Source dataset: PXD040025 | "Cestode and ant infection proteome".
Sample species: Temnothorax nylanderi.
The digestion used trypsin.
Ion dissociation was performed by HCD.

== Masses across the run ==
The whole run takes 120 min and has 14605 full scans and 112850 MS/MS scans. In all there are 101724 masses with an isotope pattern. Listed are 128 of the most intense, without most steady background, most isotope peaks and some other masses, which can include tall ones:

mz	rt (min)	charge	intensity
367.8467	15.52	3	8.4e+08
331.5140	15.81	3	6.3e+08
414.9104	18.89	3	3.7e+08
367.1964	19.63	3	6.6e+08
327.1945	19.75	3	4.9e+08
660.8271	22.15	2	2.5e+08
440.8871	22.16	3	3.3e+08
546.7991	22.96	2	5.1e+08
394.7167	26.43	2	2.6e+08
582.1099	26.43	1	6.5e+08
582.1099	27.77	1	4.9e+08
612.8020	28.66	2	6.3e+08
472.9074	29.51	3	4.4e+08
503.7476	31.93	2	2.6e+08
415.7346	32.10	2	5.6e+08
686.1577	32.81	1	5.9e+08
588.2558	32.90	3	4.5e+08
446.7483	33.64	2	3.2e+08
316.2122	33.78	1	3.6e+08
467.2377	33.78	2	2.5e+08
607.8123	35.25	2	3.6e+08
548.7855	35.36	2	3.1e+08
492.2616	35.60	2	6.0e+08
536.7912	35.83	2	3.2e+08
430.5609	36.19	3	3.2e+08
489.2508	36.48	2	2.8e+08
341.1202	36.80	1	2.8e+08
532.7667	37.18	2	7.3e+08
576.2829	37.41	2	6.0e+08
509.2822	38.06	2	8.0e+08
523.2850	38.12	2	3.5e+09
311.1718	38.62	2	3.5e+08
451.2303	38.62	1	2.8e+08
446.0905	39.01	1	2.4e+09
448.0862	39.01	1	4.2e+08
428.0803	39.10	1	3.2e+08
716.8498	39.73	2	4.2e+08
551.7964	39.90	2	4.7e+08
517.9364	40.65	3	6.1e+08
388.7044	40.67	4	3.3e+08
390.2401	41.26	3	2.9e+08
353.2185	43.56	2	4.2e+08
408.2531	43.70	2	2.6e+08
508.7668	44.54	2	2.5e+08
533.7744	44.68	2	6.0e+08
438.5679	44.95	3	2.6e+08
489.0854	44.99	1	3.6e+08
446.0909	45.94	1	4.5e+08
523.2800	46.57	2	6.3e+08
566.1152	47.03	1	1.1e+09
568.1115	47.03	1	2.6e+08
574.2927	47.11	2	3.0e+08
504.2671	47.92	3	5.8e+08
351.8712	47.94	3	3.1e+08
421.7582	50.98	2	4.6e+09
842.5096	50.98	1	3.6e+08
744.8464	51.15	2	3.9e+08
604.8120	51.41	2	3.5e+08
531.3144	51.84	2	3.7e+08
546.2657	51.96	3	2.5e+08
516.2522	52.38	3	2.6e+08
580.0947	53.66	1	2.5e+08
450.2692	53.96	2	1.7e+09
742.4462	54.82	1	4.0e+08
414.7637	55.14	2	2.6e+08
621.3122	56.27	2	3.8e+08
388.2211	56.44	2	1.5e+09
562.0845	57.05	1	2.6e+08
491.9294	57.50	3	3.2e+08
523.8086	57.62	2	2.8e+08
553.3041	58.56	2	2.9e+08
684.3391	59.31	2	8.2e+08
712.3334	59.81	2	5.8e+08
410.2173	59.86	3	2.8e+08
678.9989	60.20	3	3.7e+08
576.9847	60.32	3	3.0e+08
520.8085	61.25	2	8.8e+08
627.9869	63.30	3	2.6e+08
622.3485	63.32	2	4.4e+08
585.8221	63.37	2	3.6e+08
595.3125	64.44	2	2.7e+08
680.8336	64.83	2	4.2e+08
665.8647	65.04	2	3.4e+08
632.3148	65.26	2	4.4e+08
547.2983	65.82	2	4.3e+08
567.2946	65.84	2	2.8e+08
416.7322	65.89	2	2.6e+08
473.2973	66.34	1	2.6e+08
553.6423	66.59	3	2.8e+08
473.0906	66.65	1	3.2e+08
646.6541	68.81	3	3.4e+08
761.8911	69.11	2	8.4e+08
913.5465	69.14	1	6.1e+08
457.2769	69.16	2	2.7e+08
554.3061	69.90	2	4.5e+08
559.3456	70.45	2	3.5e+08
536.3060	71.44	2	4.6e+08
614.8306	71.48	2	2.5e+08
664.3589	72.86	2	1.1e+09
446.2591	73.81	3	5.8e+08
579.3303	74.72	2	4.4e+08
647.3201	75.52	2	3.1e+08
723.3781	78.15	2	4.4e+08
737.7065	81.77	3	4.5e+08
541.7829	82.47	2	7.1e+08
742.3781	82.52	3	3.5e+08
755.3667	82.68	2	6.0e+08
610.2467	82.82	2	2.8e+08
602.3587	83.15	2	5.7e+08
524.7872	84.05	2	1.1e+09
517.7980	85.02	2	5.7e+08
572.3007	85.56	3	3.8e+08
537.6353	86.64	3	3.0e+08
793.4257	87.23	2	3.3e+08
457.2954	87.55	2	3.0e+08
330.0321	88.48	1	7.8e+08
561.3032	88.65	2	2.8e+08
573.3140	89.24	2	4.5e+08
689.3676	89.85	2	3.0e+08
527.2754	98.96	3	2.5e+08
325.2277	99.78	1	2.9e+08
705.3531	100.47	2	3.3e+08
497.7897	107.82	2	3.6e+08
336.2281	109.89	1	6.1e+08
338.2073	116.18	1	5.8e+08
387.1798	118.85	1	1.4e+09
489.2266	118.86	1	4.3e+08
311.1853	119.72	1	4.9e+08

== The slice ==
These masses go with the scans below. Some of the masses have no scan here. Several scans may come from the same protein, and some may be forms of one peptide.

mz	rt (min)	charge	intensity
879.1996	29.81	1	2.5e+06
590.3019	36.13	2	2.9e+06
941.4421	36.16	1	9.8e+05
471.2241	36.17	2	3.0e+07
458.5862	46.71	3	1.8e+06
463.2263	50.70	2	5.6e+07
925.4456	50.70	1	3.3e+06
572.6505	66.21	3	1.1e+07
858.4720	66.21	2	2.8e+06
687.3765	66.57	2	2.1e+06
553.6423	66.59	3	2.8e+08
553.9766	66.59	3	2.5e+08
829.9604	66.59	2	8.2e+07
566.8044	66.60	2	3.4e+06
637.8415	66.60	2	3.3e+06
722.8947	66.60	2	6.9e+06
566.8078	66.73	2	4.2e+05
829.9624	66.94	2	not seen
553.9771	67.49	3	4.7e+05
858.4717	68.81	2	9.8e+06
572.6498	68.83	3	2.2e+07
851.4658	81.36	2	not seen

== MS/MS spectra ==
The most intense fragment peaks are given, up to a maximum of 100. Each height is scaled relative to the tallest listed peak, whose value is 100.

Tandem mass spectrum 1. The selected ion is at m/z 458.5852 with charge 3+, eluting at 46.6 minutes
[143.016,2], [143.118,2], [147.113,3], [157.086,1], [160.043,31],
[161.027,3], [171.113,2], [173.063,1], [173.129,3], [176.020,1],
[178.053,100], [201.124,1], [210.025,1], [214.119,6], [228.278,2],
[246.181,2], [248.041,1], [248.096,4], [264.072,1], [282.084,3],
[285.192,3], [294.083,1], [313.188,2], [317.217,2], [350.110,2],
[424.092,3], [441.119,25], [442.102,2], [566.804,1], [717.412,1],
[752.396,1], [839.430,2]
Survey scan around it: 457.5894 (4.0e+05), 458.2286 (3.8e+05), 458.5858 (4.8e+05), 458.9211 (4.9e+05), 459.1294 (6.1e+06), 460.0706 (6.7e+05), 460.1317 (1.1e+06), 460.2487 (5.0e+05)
Assigned peaks:
mz,ion
147.113,y1
171.113,b2
143.118,a2
839.430,y7
566.804,y10++
752.396,y6
Proposed peptide: VAAPPVSPEEHLK, probability 0.75; anything else, probability 0.25
Source protein: Transferrin (DBV15_00836, A0A4S2KKH7, Temnothorax longispinosus), if the peptide is right

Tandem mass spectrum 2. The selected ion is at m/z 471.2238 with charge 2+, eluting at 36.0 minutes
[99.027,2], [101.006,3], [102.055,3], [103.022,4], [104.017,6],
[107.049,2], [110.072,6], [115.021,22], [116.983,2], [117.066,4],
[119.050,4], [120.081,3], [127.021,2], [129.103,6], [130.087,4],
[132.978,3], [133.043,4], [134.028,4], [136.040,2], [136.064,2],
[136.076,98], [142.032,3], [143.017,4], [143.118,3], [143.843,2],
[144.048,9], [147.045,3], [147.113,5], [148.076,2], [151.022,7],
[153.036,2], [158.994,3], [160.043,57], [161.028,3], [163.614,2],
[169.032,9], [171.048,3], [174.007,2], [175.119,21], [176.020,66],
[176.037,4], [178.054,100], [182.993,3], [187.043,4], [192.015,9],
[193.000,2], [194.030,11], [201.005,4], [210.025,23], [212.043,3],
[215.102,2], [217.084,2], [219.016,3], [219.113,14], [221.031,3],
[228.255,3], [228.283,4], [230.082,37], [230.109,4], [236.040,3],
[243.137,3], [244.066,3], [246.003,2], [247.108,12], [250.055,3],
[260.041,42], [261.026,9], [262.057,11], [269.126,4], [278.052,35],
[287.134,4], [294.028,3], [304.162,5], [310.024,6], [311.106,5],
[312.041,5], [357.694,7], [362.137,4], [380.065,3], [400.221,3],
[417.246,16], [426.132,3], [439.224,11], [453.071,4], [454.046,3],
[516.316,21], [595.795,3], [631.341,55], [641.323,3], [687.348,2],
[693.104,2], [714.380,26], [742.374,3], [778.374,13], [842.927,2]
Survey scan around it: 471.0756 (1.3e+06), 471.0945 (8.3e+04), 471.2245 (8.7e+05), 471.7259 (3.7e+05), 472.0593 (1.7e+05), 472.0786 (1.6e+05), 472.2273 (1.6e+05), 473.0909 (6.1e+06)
Assigned peaks:
mz,ion
136.076,imm Y
631.341,y5
714.380,y6-CH4SO
516.316,y4
175.119,y1
417.246,y3
778.374,y6
247.108,b2-CH4SO
439.224,parent-CH4SO++
304.162,y2
311.106,b2
287.134,y2-NH3
362.137,b3-CH4SO
102.055,imm E
400.221,y3-NH3
426.132,b3
Proposed peptide: YM[Oxidation]DVIER, probability 0.99
Source protein: Transferrin (DBV15_00836, A0A4S2KKH7, Temnothorax longispinosus)

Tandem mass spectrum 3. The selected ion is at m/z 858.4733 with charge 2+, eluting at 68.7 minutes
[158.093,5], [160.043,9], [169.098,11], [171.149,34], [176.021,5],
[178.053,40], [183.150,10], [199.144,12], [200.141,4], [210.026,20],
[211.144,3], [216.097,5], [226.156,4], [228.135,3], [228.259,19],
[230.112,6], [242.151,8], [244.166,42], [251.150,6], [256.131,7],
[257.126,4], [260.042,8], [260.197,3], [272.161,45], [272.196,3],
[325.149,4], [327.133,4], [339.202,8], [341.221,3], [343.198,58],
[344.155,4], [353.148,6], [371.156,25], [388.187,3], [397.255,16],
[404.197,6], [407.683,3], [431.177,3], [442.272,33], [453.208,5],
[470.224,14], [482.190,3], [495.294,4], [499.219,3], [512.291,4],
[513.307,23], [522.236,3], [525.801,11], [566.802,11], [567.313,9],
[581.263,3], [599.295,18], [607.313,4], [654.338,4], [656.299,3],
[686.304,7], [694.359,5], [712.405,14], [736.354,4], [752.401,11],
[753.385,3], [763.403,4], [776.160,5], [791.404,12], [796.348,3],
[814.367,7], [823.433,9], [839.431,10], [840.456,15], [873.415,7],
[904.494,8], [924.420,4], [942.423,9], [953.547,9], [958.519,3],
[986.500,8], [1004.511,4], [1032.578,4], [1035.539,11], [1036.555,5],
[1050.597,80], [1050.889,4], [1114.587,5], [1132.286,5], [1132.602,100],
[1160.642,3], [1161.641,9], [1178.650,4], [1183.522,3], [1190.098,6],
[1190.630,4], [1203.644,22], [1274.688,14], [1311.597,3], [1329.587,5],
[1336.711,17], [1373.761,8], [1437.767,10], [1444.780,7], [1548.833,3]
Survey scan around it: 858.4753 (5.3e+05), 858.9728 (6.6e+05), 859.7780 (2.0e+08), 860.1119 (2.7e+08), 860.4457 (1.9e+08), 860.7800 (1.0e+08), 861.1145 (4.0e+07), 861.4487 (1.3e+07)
Assigned peaks:
mz,ion
1132.602,y10
343.198,b3
272.161,b2
244.166,a2
442.272,b4
513.307,b5
1203.644,y11
397.255,y3
1274.688,y12
1035.539,y9
566.802,y10++
752.401,y6
839.431,y7
242.151,internal-AVA
1373.761,y13
339.202,internal-VAAP
1444.780,y14
1114.587,y10-H2O
495.294,b5-H2O
607.313,internal-PPVSPE
1190.630,b12
260.197,y2
Proposed peptide: [Carbamidomethyl]-TLAVAAPPVSPEEHLK, probability 0.55; anything else, probability 0.45
Source protein: Transferrin (DBV15_00836, A0A4S2KKH7, Temnothorax longispinosus), if the peptide is right

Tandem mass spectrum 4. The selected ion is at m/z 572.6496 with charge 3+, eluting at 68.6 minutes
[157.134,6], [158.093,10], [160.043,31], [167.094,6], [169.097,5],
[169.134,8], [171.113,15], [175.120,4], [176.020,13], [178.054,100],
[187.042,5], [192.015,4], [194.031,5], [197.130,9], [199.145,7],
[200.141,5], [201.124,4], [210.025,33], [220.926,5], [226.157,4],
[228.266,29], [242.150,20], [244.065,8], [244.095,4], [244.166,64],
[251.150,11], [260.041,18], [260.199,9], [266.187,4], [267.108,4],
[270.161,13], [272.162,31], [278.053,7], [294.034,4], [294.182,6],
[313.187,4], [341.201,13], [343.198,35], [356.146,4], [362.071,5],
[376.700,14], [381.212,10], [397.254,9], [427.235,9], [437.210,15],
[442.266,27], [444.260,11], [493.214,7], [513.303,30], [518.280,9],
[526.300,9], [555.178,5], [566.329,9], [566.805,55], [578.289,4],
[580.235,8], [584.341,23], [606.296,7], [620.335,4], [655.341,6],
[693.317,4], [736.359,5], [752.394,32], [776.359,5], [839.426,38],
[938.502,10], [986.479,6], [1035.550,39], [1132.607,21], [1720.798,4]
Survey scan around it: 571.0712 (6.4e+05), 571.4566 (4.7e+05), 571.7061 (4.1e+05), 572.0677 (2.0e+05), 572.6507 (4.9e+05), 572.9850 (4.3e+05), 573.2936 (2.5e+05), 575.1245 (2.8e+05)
Assigned peaks:
mz,ion
244.166,a2
566.805,y10++
1035.550,y9
839.426,y7
343.198,b3
752.394,y6
272.162,b2
513.303,b5
442.266,b4
584.341,b6
1132.607,y10
242.150,internal-AVA
171.113,internal-AV
376.700,y6++
251.150,internal-HL
381.212,internal-PPVS
938.502,y8
260.199,y2
526.300,y4
197.130,internal-PV
566.329,b6-H2O
518.280,y9++
397.254,y3
169.134,internal-PV-CO
655.341,y5
294.182,internal-PPV
169.097,internal-AP
313.187,internal-AVAA
267.108,internal-EH
356.146,internal-PEE
Proposed peptide: [Carbamidomethyl]-TLAVAAPPVSPEEHLK, probability 0.75; anything else, probability 0.25
Source protein: Transferrin (DBV15_00836, A0A4S2KKH7, Temnothorax longispinosus), if the peptide is right

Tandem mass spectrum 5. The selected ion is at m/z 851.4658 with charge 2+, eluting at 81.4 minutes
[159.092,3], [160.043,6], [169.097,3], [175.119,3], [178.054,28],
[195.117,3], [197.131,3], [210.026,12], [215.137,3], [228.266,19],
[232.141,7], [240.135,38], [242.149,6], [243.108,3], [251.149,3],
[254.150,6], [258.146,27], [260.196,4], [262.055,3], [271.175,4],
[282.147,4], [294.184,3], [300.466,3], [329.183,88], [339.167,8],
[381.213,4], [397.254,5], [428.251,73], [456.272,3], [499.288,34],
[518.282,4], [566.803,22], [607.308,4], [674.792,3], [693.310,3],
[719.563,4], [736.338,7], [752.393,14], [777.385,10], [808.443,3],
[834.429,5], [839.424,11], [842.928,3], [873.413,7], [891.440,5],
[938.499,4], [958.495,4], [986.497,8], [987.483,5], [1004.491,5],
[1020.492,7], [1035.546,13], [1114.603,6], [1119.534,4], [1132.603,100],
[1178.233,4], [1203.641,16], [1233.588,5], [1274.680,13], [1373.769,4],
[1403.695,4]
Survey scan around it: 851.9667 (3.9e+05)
Assigned peaks:
mz,ion
1132.603,y10
329.183,b3
428.251,b4
240.135,b2-H2O
499.288,b5
258.146,b2
566.803,y10++
1203.641,y11
752.393,y6
1274.680,y12
1035.546,y9
839.424,y7
242.149,internal-AVA
1114.603,y10-H2O
397.254,y3
938.499,y8
1373.769,y13
381.213,internal-PPVS
260.196,y2
607.308,internal-PPVSPE
518.282,y9++
294.184,internal-PPV
251.149,internal-HL
169.097,internal-AP
Proposed peptide: [Carbamyl]-TLAVAAPPVSPEEHLK, probability 0.90
Source protein: Transferrin (DBV15_00836, A0A4S2KKH7, Temnothorax longispinosus)

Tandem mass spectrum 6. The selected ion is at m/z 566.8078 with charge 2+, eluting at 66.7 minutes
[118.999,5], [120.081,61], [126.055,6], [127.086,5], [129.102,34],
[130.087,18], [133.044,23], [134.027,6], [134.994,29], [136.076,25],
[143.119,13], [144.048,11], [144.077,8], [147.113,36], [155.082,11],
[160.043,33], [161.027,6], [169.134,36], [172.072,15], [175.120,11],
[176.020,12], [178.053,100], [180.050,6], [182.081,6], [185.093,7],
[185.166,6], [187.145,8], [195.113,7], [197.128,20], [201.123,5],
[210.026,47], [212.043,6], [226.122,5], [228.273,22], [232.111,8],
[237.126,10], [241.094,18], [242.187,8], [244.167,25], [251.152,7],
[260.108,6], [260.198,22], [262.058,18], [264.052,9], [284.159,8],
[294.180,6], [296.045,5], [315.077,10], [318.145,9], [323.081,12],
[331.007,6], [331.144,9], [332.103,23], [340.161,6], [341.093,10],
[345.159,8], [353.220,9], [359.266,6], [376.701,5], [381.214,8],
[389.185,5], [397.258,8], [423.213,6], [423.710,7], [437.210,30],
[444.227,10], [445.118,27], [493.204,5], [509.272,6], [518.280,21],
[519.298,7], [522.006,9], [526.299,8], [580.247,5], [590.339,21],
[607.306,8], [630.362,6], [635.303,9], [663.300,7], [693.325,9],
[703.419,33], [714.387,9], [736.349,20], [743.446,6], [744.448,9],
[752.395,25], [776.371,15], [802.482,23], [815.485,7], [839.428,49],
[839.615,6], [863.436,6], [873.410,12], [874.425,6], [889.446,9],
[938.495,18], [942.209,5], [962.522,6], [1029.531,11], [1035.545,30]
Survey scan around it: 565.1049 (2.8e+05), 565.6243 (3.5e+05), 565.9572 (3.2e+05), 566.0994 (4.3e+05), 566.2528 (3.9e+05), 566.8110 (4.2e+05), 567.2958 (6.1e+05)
Relative to scan 5, the neutral mass is about 569.32 Da lighter. The peaks in common include that scan's y2, y3, y6, y7, y8, y9 and y9++.
Assigned peaks:
mz,ion
839.428,y7
147.113,y1
129.102,y1-H2O
1035.545,y9
437.210,b8++
752.395,y6
260.198,y2
518.280,y9++
736.349,b7
130.087,y1-NH3
938.495,y8
873.410,b8
353.220,a4
381.214,b4
526.299,y4
284.159,internal-PVS
397.258,y3
242.187,y2-H2O
607.306,b6
195.113,b2
294.180,b3
509.272,y4-NH3
376.701,y6++
493.204,internal-PEEH
Proposed peptide: PPVSPEEHLK, probability 0.90
Source protein: Transferrin (DBV15_00836, A0A4S2KKH7, Temnothorax longispinosus)

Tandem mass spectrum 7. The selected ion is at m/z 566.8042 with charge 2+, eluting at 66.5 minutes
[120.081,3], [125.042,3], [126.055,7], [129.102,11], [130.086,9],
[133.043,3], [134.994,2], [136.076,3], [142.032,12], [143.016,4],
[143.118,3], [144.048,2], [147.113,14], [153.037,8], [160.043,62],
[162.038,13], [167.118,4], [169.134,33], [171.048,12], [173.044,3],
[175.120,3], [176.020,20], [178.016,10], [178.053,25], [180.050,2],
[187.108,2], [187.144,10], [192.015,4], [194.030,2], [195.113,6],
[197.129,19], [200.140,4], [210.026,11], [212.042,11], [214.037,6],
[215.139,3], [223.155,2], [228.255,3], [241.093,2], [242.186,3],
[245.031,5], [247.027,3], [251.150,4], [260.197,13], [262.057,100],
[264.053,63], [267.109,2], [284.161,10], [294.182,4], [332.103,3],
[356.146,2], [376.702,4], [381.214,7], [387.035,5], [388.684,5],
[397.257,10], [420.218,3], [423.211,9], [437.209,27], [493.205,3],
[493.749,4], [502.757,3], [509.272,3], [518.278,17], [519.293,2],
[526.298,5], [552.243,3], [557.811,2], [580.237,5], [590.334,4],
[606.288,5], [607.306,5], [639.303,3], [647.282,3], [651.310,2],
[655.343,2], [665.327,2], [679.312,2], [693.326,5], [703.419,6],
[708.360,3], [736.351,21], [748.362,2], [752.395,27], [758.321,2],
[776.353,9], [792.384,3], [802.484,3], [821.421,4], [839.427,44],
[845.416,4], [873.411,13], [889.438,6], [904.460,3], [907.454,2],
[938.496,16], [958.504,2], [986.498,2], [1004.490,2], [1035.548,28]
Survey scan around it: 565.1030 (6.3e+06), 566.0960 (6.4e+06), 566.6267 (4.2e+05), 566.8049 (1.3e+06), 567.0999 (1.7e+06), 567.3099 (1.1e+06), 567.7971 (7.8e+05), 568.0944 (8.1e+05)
The same precursor as scan 6 and at about the same time. The peaks in common include scan 6's y3, y4, y6, y6++, y7, y8, y9 and y9++.
Assigned peaks:
mz,ion
839.427,y7
1035.548,y9
437.209,b8++
752.395,y6
736.351,b7
518.278,y9++
938.496,y8
147.113,y1
260.197,y2
873.411,b8
129.102,y1-H2O
284.161,internal-PVS
397.257,y3
130.086,y1-NH3
381.214,b4
195.113,b2
526.298,y4
606.288,internal-PEEHL
607.306,b6
376.702,y6++
493.749,b9++
821.421,y7-H2O
845.416,a8
167.118,a2
294.182,b3
639.303,internal-PVSPEE
708.360,a7
493.205,internal-PEEH
420.218,y7++
509.272,y4-NH3
242.186,y2-H2O
356.146,internal-PEE
986.498,b9
958.504,a9
655.343,y5
Proposed peptide: PPVSPEEHLK, probability 0.99
Source protein: Transferrin (DBV15_00836, A0A4S2KKH7, Temnothorax longispinosus)

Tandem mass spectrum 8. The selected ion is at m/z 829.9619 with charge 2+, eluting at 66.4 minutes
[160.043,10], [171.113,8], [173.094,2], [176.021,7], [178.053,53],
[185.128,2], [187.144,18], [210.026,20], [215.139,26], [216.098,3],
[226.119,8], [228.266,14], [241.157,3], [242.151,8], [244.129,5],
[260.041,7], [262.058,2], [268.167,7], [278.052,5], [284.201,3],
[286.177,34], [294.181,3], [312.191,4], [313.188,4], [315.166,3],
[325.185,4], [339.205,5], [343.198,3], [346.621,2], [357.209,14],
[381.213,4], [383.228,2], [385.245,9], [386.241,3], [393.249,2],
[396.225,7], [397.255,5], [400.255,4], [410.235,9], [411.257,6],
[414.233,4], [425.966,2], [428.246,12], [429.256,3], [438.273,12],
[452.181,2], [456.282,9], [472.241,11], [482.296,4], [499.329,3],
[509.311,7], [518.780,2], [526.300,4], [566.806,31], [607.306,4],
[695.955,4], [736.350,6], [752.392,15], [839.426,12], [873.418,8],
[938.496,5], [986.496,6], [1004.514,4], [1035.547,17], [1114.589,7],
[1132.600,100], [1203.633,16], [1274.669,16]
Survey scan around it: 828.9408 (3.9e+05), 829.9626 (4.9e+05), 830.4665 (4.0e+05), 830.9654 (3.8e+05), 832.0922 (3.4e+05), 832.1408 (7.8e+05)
Relative to scan 5, the neutral mass is about 43.01 Da lighter. Recurring here: scan 5's y6, y7, y8, y9, y10, y10++, y11 and y12. Shifted by that mass: scan 5's b2 to 215.139, b3 to 286.177, b4 to 385.245, b5 to 456.282.
Assigned peaks:
mz,ion
1132.600,y10
286.177,b3
566.806,y10++
215.139,b2
187.144,a2
1035.547,y9
1203.633,y11
1274.669,y12
752.392,y6
839.426,y7
438.273,b5-H2O
456.282,b5
385.245,b4
242.151,internal-AVA
171.113,internal-AV
509.311,b6-H2O
1114.589,y10-H2O
268.167,b3-H2O
397.255,y3
938.496,y8
339.205,internal-VAAP
607.306,internal-PPVSPE
381.213,internal-PPVS
313.188,internal-AVAA
526.300,y4
294.181,internal-PPV
185.128,internal-LA
Proposed peptide: TLAVAAPPVSPEEHLK, probability 0.99
Source protein: Transferrin (DBV15_00836, A0A4S2KKH7, Temnothorax longispinosus)

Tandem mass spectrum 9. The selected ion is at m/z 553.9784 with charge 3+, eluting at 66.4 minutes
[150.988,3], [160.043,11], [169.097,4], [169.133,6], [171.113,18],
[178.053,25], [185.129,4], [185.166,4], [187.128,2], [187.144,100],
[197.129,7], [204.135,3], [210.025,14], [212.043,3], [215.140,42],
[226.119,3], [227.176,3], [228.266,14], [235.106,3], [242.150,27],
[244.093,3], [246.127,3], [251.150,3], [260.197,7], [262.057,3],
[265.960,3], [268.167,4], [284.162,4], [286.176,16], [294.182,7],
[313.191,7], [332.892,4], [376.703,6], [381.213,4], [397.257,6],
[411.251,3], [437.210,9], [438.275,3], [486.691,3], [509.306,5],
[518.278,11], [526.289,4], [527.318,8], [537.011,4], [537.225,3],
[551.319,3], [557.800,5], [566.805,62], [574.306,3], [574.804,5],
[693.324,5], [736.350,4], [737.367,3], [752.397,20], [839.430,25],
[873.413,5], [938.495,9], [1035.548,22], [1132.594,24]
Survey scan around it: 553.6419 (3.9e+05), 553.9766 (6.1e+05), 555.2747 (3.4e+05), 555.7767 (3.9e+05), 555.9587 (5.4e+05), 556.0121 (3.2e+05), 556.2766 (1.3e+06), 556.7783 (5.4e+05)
Assigned peaks:
mz,ion
187.144,a2
566.805,y10++
215.140,b2
242.150,internal-AVA
839.430,y7
1132.594,y10
1035.548,y9
752.397,y6
171.113,internal-AV
286.176,b3
518.278,y9++
938.495,y8
527.318,b6
197.129,b2-H2O
294.182,internal-PPV
260.197,y2
397.257,y3
376.703,y6++
509.306,b6-H2O
557.800,y10-H2O++
284.162,internal-PVS
268.167,b3-H2O
185.129,internal-LA
381.213,internal-PPVS
169.097,internal-AP
251.150,internal-HL
438.275,b5-H2O
Proposed peptide: TLAVAAPPVSPEEHLK selected as M+1, probability 0.99
Source protein: Transferrin (DBV15_00836, A0A4S2KKH7, Temnothorax longispinosus)

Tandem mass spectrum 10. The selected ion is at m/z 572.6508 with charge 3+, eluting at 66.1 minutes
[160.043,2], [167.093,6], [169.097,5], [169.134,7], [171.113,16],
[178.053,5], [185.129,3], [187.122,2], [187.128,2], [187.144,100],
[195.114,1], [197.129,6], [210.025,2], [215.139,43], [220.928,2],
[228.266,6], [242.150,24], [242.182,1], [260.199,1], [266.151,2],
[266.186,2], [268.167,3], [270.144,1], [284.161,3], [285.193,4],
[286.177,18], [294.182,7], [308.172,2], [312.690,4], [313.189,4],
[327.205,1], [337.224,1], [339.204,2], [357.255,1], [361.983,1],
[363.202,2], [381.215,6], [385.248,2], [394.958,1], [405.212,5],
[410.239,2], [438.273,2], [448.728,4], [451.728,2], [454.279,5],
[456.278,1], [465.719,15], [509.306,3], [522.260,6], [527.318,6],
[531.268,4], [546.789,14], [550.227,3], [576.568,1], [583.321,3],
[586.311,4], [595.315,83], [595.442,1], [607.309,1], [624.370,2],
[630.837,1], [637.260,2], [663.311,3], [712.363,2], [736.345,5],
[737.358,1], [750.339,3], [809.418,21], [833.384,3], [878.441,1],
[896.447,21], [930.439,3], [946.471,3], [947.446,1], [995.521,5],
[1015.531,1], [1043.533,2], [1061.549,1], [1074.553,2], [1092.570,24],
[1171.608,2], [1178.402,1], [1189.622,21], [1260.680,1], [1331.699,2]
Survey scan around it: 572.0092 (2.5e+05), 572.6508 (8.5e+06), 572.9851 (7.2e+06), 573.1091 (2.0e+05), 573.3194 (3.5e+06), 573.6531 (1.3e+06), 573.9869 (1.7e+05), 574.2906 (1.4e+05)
Relative to scan 8, this peptide measures about 57.02 Da heavier. Recurring here: that scan's b2, b3, b4 and b5. Moved by the same mass: that scan's y3 to 454.279, y4 to 583.321, y6 to 809.418, y7 to 896.447, y8 to 995.521.
Assigned peaks:
mz,ion
187.144,a2
595.315,y10++
215.139,b2
1092.570,y9
242.150,internal-AVA
809.418,y6
896.447,y7
1189.622,y10
286.177,b3
171.113,internal-AV
546.789,y9++
294.182,internal-PPV
197.129,b2-H2O
381.215,internal-PPVS
527.318,b6
405.212,y6++
454.279,y3
995.521,y8
169.097,internal-AP
586.311,y10-H2O++
313.189,internal-AVAA
448.728,y7++
663.311,internal-PEEH[Carbamidomethyl]L
550.227,internal-PEEH[Carbamidomethyl]
583.321,y4
268.167,b3-H2O
509.306,b6-H2O
284.161,internal-PVS
185.129,internal-LA
1171.608,y10-H2O
712.363,y5
266.151,internal-APP
308.172,internal-H[Carbamidomethyl]L
624.370,b7
385.248,b4
1074.553,y9-H2O
1331.699,y12
339.204,internal-VAAP
438.273,b5-H2O
195.114,internal-PP
630.837,y11++
607.309,internal-PPVSPE
260.199,y2
878.441,y7-H2O
456.278,b5
Proposed peptide: TLAVAAPPVSPEEH[Carbamidomethyl]LK, probability 0.90
Source protein: Transferrin (DBV15_00836, A0A4S2KKH7, Temnothorax longispinosus)

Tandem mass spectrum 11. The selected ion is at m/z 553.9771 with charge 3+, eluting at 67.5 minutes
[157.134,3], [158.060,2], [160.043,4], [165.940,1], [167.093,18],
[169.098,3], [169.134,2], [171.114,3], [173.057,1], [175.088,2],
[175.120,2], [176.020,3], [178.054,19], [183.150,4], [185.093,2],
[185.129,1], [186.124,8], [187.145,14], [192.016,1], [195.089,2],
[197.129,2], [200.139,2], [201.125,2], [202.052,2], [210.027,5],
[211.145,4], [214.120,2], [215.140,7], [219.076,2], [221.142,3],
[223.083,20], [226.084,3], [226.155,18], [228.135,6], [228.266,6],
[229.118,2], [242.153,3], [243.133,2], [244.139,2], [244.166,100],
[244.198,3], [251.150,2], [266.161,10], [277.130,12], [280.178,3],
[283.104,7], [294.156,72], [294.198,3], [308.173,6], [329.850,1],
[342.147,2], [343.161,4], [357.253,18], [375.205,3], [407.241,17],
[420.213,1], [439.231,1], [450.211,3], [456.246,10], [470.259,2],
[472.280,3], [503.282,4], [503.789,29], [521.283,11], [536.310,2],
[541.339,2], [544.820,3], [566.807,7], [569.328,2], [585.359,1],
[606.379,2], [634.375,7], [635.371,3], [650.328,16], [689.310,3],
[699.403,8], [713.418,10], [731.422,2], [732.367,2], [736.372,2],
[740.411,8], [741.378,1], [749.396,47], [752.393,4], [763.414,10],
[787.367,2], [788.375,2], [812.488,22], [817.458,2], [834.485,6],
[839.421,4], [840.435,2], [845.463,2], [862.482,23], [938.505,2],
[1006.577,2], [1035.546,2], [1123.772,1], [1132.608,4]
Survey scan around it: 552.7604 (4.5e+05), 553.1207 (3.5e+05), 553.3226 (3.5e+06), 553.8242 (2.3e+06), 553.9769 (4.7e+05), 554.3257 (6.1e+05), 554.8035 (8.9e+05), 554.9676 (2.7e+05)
Assigned peaks:
mz,ion
187.145,a2
566.807,y10++
215.140,b2
839.421,y7
752.393,y6
1132.608,y10
1035.546,y9
197.129,b2-H2O
938.505,y8
420.213,y7++
Proposed peptide: TLAVAAPPVSPEEHLK selected as M+1, probability 0.50; anything else, probability 0.50
Source protein: Transferrin (DBV15_00836, A0A4S2KKH7, Temnothorax longispinosus), if the peptide is right

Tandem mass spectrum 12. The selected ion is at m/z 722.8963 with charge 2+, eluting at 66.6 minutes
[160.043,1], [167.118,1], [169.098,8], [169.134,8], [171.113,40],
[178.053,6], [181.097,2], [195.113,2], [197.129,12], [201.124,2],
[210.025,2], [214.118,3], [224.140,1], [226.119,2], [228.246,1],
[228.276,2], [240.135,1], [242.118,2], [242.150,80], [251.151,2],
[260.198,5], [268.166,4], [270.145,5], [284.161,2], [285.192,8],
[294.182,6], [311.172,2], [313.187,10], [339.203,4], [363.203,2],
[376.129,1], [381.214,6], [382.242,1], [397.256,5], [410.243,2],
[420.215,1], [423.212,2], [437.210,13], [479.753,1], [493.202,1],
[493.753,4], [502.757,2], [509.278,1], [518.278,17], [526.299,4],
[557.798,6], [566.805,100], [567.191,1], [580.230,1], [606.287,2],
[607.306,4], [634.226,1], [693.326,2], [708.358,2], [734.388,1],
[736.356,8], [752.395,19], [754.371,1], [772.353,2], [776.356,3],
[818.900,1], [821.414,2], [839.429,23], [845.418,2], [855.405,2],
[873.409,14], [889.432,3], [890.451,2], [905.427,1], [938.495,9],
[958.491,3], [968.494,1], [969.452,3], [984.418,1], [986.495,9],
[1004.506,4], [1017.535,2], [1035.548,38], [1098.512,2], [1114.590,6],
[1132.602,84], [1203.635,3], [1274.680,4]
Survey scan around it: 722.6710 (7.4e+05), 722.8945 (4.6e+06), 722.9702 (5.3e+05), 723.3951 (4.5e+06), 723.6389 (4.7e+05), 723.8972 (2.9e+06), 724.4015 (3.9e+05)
Compared with scan 8, this peptide measures about 214.13 Da lighter. The two peak together, so the shorter may have broken off the longer in the ion source. Shared peaks include that scan's y6, y7, y8, y9, y10, y10++, y11 and y12. Shifted by that mass: scan 8's b4 to 171.113 (b2 here), b5 to 242.150 (b3 here).
Assigned peaks:
mz,ion
566.805,y10++
1132.602,y10
242.150,b3
171.113,b2
1035.548,y9
839.429,y7
752.395,y6
518.278,y9++
197.129,internal-PV
313.187,b4
938.495,y8
285.192,a4
169.134,internal-PV-CO
169.098,internal-AP
294.182,internal-PPV
1114.590,y10-H2O
557.798,y10-H2O++
381.214,internal-PPVS
397.256,y3
260.198,y2
526.299,y4
339.203,internal-VAAP
607.306,internal-PPVSPE
1274.680,y12
1203.635,y11
606.287,internal-PEEHL
284.161,internal-PVS
195.113,internal-PP
1017.535,y9-H2O
821.414,y7-H2O
251.151,internal-HL
410.243,b5
509.278,y4-NH3
224.140,b3-H2O
167.118,internal-PP-CO
734.388,y6-H2O
240.135,internal-AAP
493.202,internal-PEEH
420.215,y7++
Proposed peptide: AVAAPPVSPEEHLK, probability 0.99
Source protein: Transferrin (DBV15_00836, A0A4S2KKH7, Temnothorax longispinosus)

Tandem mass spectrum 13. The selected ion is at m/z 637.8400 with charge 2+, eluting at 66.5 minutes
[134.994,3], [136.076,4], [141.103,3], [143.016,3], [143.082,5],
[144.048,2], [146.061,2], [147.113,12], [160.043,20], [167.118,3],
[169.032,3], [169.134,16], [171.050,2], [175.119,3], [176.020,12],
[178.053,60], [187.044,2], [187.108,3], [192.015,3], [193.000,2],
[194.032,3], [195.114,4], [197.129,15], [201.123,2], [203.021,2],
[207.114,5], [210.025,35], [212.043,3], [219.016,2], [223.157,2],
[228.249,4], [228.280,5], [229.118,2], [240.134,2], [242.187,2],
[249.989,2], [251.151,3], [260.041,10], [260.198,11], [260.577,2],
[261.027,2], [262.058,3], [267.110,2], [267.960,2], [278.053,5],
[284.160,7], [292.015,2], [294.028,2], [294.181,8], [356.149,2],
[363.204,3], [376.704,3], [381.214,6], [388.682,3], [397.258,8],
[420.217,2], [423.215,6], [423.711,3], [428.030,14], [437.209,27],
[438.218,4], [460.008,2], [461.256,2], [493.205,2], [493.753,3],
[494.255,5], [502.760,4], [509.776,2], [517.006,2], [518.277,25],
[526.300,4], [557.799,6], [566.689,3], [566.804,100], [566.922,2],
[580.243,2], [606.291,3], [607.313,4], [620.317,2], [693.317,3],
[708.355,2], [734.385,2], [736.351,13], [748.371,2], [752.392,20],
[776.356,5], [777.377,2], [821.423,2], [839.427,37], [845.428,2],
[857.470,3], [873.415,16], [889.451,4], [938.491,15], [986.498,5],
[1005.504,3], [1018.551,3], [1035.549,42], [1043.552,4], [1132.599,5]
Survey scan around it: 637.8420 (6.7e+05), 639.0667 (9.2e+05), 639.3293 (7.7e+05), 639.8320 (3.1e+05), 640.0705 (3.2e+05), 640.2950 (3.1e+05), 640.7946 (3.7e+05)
Compared with scan 6, this peptide measures about 142.06 Da heavier. The peaks in common include that scan's y3, y4, y6, y6++, y7, y8, y9 and y9++.
Assigned peaks:
mz,ion
566.804,y10++
1035.549,y9
839.427,y7
518.277,y9++
752.392,y6
938.491,y8
147.113,y1
260.198,y2
294.181,internal-PPV
397.258,y3
284.160,internal-PVS
381.214,internal-PPVS
557.799,y10-H2O++
143.082,b2
1132.599,y10
526.300,y4
607.313,internal-PPVSPE
606.291,internal-PEEHL
376.704,y6++
420.217,y7++
821.423,y7-H2O
242.187,y2-H2O
734.385,y6-H2O
240.134,b3
356.149,internal-PEE
493.205,internal-PEEH
Proposed peptide: AAPPVSPEEHLK, probability 0.99
Source protein: Transferrin (DBV15_00836, A0A4S2KKH7, Temnothorax longispinosus)

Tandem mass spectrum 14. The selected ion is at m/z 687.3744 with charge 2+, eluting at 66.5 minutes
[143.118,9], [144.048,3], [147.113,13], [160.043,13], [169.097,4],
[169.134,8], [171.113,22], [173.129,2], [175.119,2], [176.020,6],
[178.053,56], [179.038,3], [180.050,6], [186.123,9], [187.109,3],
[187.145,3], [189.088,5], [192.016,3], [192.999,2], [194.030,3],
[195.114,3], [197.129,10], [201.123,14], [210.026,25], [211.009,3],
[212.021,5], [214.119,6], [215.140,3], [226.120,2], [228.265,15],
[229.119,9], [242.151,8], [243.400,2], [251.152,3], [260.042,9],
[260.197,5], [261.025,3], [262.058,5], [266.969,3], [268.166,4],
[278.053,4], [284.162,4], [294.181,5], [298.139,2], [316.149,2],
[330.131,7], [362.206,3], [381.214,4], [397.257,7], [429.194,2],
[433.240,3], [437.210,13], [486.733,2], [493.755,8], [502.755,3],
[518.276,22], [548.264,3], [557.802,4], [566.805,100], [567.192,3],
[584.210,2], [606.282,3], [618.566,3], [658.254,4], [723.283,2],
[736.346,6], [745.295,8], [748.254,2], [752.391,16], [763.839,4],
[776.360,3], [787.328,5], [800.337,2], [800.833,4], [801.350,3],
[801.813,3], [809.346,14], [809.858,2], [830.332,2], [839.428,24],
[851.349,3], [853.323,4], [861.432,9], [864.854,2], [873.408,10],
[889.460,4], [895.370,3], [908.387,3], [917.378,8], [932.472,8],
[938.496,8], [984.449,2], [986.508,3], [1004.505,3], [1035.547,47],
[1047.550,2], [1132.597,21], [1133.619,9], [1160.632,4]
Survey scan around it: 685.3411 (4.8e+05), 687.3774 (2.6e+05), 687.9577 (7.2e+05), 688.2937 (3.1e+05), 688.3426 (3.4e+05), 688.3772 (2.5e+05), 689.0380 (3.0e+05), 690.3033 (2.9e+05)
Compared with scan 12, the neutral mass is about 71.04 Da lighter. The two peak together, so the shorter may have broken off the longer in the ion source. Recurring here: scan 12's y3, y6, y7, y8, y9, y9++, y10 and y10++. Moved by the same mass: scan 12's b4 to 242.151 (b3 here).
Assigned peaks:
mz,ion
566.805,y10++
1035.547,y9
839.428,y7
518.276,y9++
171.113,b2
1132.597,y10
752.391,y6
147.113,y1
143.118,a2
938.496,y8
242.151,b3
397.257,y3
260.197,y2
294.181,internal-PPV
284.162,internal-PVS
381.214,internal-PPVS
557.802,y10-H2O++
Proposed peptide: VAAPPVSPEEHLK, probability 0.99
Source protein: Transferrin (DBV15_00836, A0A4S2KKH7, Temnothorax longispinosus)

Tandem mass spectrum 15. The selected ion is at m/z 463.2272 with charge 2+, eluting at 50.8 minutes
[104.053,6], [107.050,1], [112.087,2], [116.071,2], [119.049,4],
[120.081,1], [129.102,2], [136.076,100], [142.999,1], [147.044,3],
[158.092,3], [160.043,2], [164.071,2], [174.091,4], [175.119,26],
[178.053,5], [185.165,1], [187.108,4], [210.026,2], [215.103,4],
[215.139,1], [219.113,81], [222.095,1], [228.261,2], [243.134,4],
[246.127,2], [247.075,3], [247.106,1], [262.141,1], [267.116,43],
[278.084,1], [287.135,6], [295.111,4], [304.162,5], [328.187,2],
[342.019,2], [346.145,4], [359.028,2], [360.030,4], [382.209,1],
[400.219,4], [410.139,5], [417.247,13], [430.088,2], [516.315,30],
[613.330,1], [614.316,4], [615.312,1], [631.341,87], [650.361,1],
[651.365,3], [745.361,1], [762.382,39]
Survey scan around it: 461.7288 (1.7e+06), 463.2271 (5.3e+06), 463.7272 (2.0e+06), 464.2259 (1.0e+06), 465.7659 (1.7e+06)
Compared with scan 2, the neutral mass is about 15.99 Da lighter. Shared peaks include scan 2's y1, y2, y3, y4 and y5. Moved by the same mass: scan 2's b2 to 295.111, b3 to 410.139, y6 to 762.382.
Assigned peaks:
mz,ion
136.076,imm Y
631.341,y5
267.116,a2
762.382,y6
516.315,y4
175.119,y1
417.247,y3
104.053,imm M
287.135,y2-NH3
410.139,b3
304.162,y2
400.219,y3-NH3
346.145,internal-MDV
215.103,internal-DV
187.108,internal-DV-CO
614.316,y5-NH3
295.111,b2
243.134,internal-IE
247.075,internal-MD
158.092,y1-NH3
328.187,internal-DVI
112.087,imm R-NH3
215.139,internal-IE-CO
613.330,y5-H2O
745.361,y6-NH3
Proposed peptide: YMDVIER, probability 0.99
Source protein: Transferrin (DBV15_00836, A0A4S2KKH7, Temnothorax longispinosus)

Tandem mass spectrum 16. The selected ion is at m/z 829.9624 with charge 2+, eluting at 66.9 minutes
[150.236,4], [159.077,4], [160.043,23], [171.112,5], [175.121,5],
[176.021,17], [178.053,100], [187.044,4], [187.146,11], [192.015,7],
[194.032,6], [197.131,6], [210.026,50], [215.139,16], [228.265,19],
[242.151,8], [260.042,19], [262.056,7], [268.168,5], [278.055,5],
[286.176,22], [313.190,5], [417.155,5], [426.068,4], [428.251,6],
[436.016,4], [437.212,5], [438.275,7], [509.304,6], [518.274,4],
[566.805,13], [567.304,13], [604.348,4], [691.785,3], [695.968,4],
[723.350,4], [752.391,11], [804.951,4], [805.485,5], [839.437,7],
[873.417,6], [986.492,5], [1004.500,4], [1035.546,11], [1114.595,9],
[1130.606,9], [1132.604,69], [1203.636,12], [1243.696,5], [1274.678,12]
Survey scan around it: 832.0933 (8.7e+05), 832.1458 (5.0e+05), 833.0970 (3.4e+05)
Same precursor as scan 8. The peaks in common include that scan's b3, y6, y7, y9, y10, y10++, y11 and y12.
Assigned peaks:
mz,ion
1132.604,y10
286.176,b3
215.139,b2
567.304,y10++ isotope
566.805,y10++
1274.678,y12
1203.636,y11
752.391,y6
1035.546,y9
187.146,a2
1114.595,y10-H2O
242.151,internal-AVA
438.275,b5-H2O
839.437,y7
509.304,b6-H2O
197.131,b2-H2O
268.168,b3-H2O
313.190,internal-AVAA
518.274,y9++
Proposed peptide: TLAVAAPPVSPEEHLK, probability 0.99
Source protein: Transferrin (DBV15_00836, A0A4S2KKH7, Temnothorax longispinosus)

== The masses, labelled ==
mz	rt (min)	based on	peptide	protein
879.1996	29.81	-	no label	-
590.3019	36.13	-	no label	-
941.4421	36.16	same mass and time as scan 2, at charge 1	YM[Oxidation]DVIER	Transferrin (A0A4S2KKH7)
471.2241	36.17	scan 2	YM[Oxidation]DVIER	Transferrin (A0A4S2KKH7)
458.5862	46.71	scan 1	VAAPPVSPEEHLK (uncertain)	Transferrin (A0A4S2KKH7), if the peptide is right
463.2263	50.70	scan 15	YMDVIER	Transferrin (A0A4S2KKH7)
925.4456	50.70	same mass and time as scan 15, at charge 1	YMDVIER	Transferrin (A0A4S2KKH7)
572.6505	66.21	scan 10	TLAVAAPPVSPEEH[Carbamidomethyl]LK	Transferrin (A0A4S2KKH7)
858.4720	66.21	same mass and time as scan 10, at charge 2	TLAVAAPPVSPEEH[Carbamidomethyl]LK	Transferrin (A0A4S2KKH7)
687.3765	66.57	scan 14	VAAPPVSPEEHLK	Transferrin (A0A4S2KKH7)
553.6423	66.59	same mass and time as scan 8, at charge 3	TLAVAAPPVSPEEHLK	Transferrin (A0A4S2KKH7)
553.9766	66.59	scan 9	TLAVAAPPVSPEEHLK selected as M+1	Transferrin (A0A4S2KKH7)
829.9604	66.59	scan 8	TLAVAAPPVSPEEHLK	Transferrin (A0A4S2KKH7)
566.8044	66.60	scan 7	PPVSPEEHLK	Transferrin (A0A4S2KKH7)
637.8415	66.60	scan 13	AAPPVSPEEHLK	Transferrin (A0A4S2KKH7)
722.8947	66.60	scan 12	AVAAPPVSPEEHLK	Transferrin (A0A4S2KKH7)
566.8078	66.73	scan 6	PPVSPEEHLK	Transferrin (A0A4S2KKH7)
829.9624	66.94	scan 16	TLAVAAPPVSPEEHLK	Transferrin (A0A4S2KKH7)
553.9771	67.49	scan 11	TLAVAAPPVSPEEHLK selected as M+1 (uncertain)	Transferrin (A0A4S2KKH7), if the peptide is right
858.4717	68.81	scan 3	[Carbamidomethyl]-TLAVAAPPVSPEEHLK (uncertain)	Transferrin (A0A4S2KKH7), if the peptide is right
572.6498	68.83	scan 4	[Carbamidomethyl]-TLAVAAPPVSPEEHLK (uncertain)	Transferrin (A0A4S2KKH7), if the peptide is right
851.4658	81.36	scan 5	[Carbamyl]-TLAVAAPPVSPEEHLK	Transferrin (A0A4S2KKH7)

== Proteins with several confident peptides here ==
- Scans 2, 5, 6, 7, 8, 9, 10, 12, 13, 14, 15 and 16: 6 peptides of Transferrin (DBV15_00836, A0A4S2KKH7, Temnothorax longispinosus). These scans cover residues 345-360 and 364-370 of its 711 residues. Scans 1, 3, 4 and 11 may belong here too.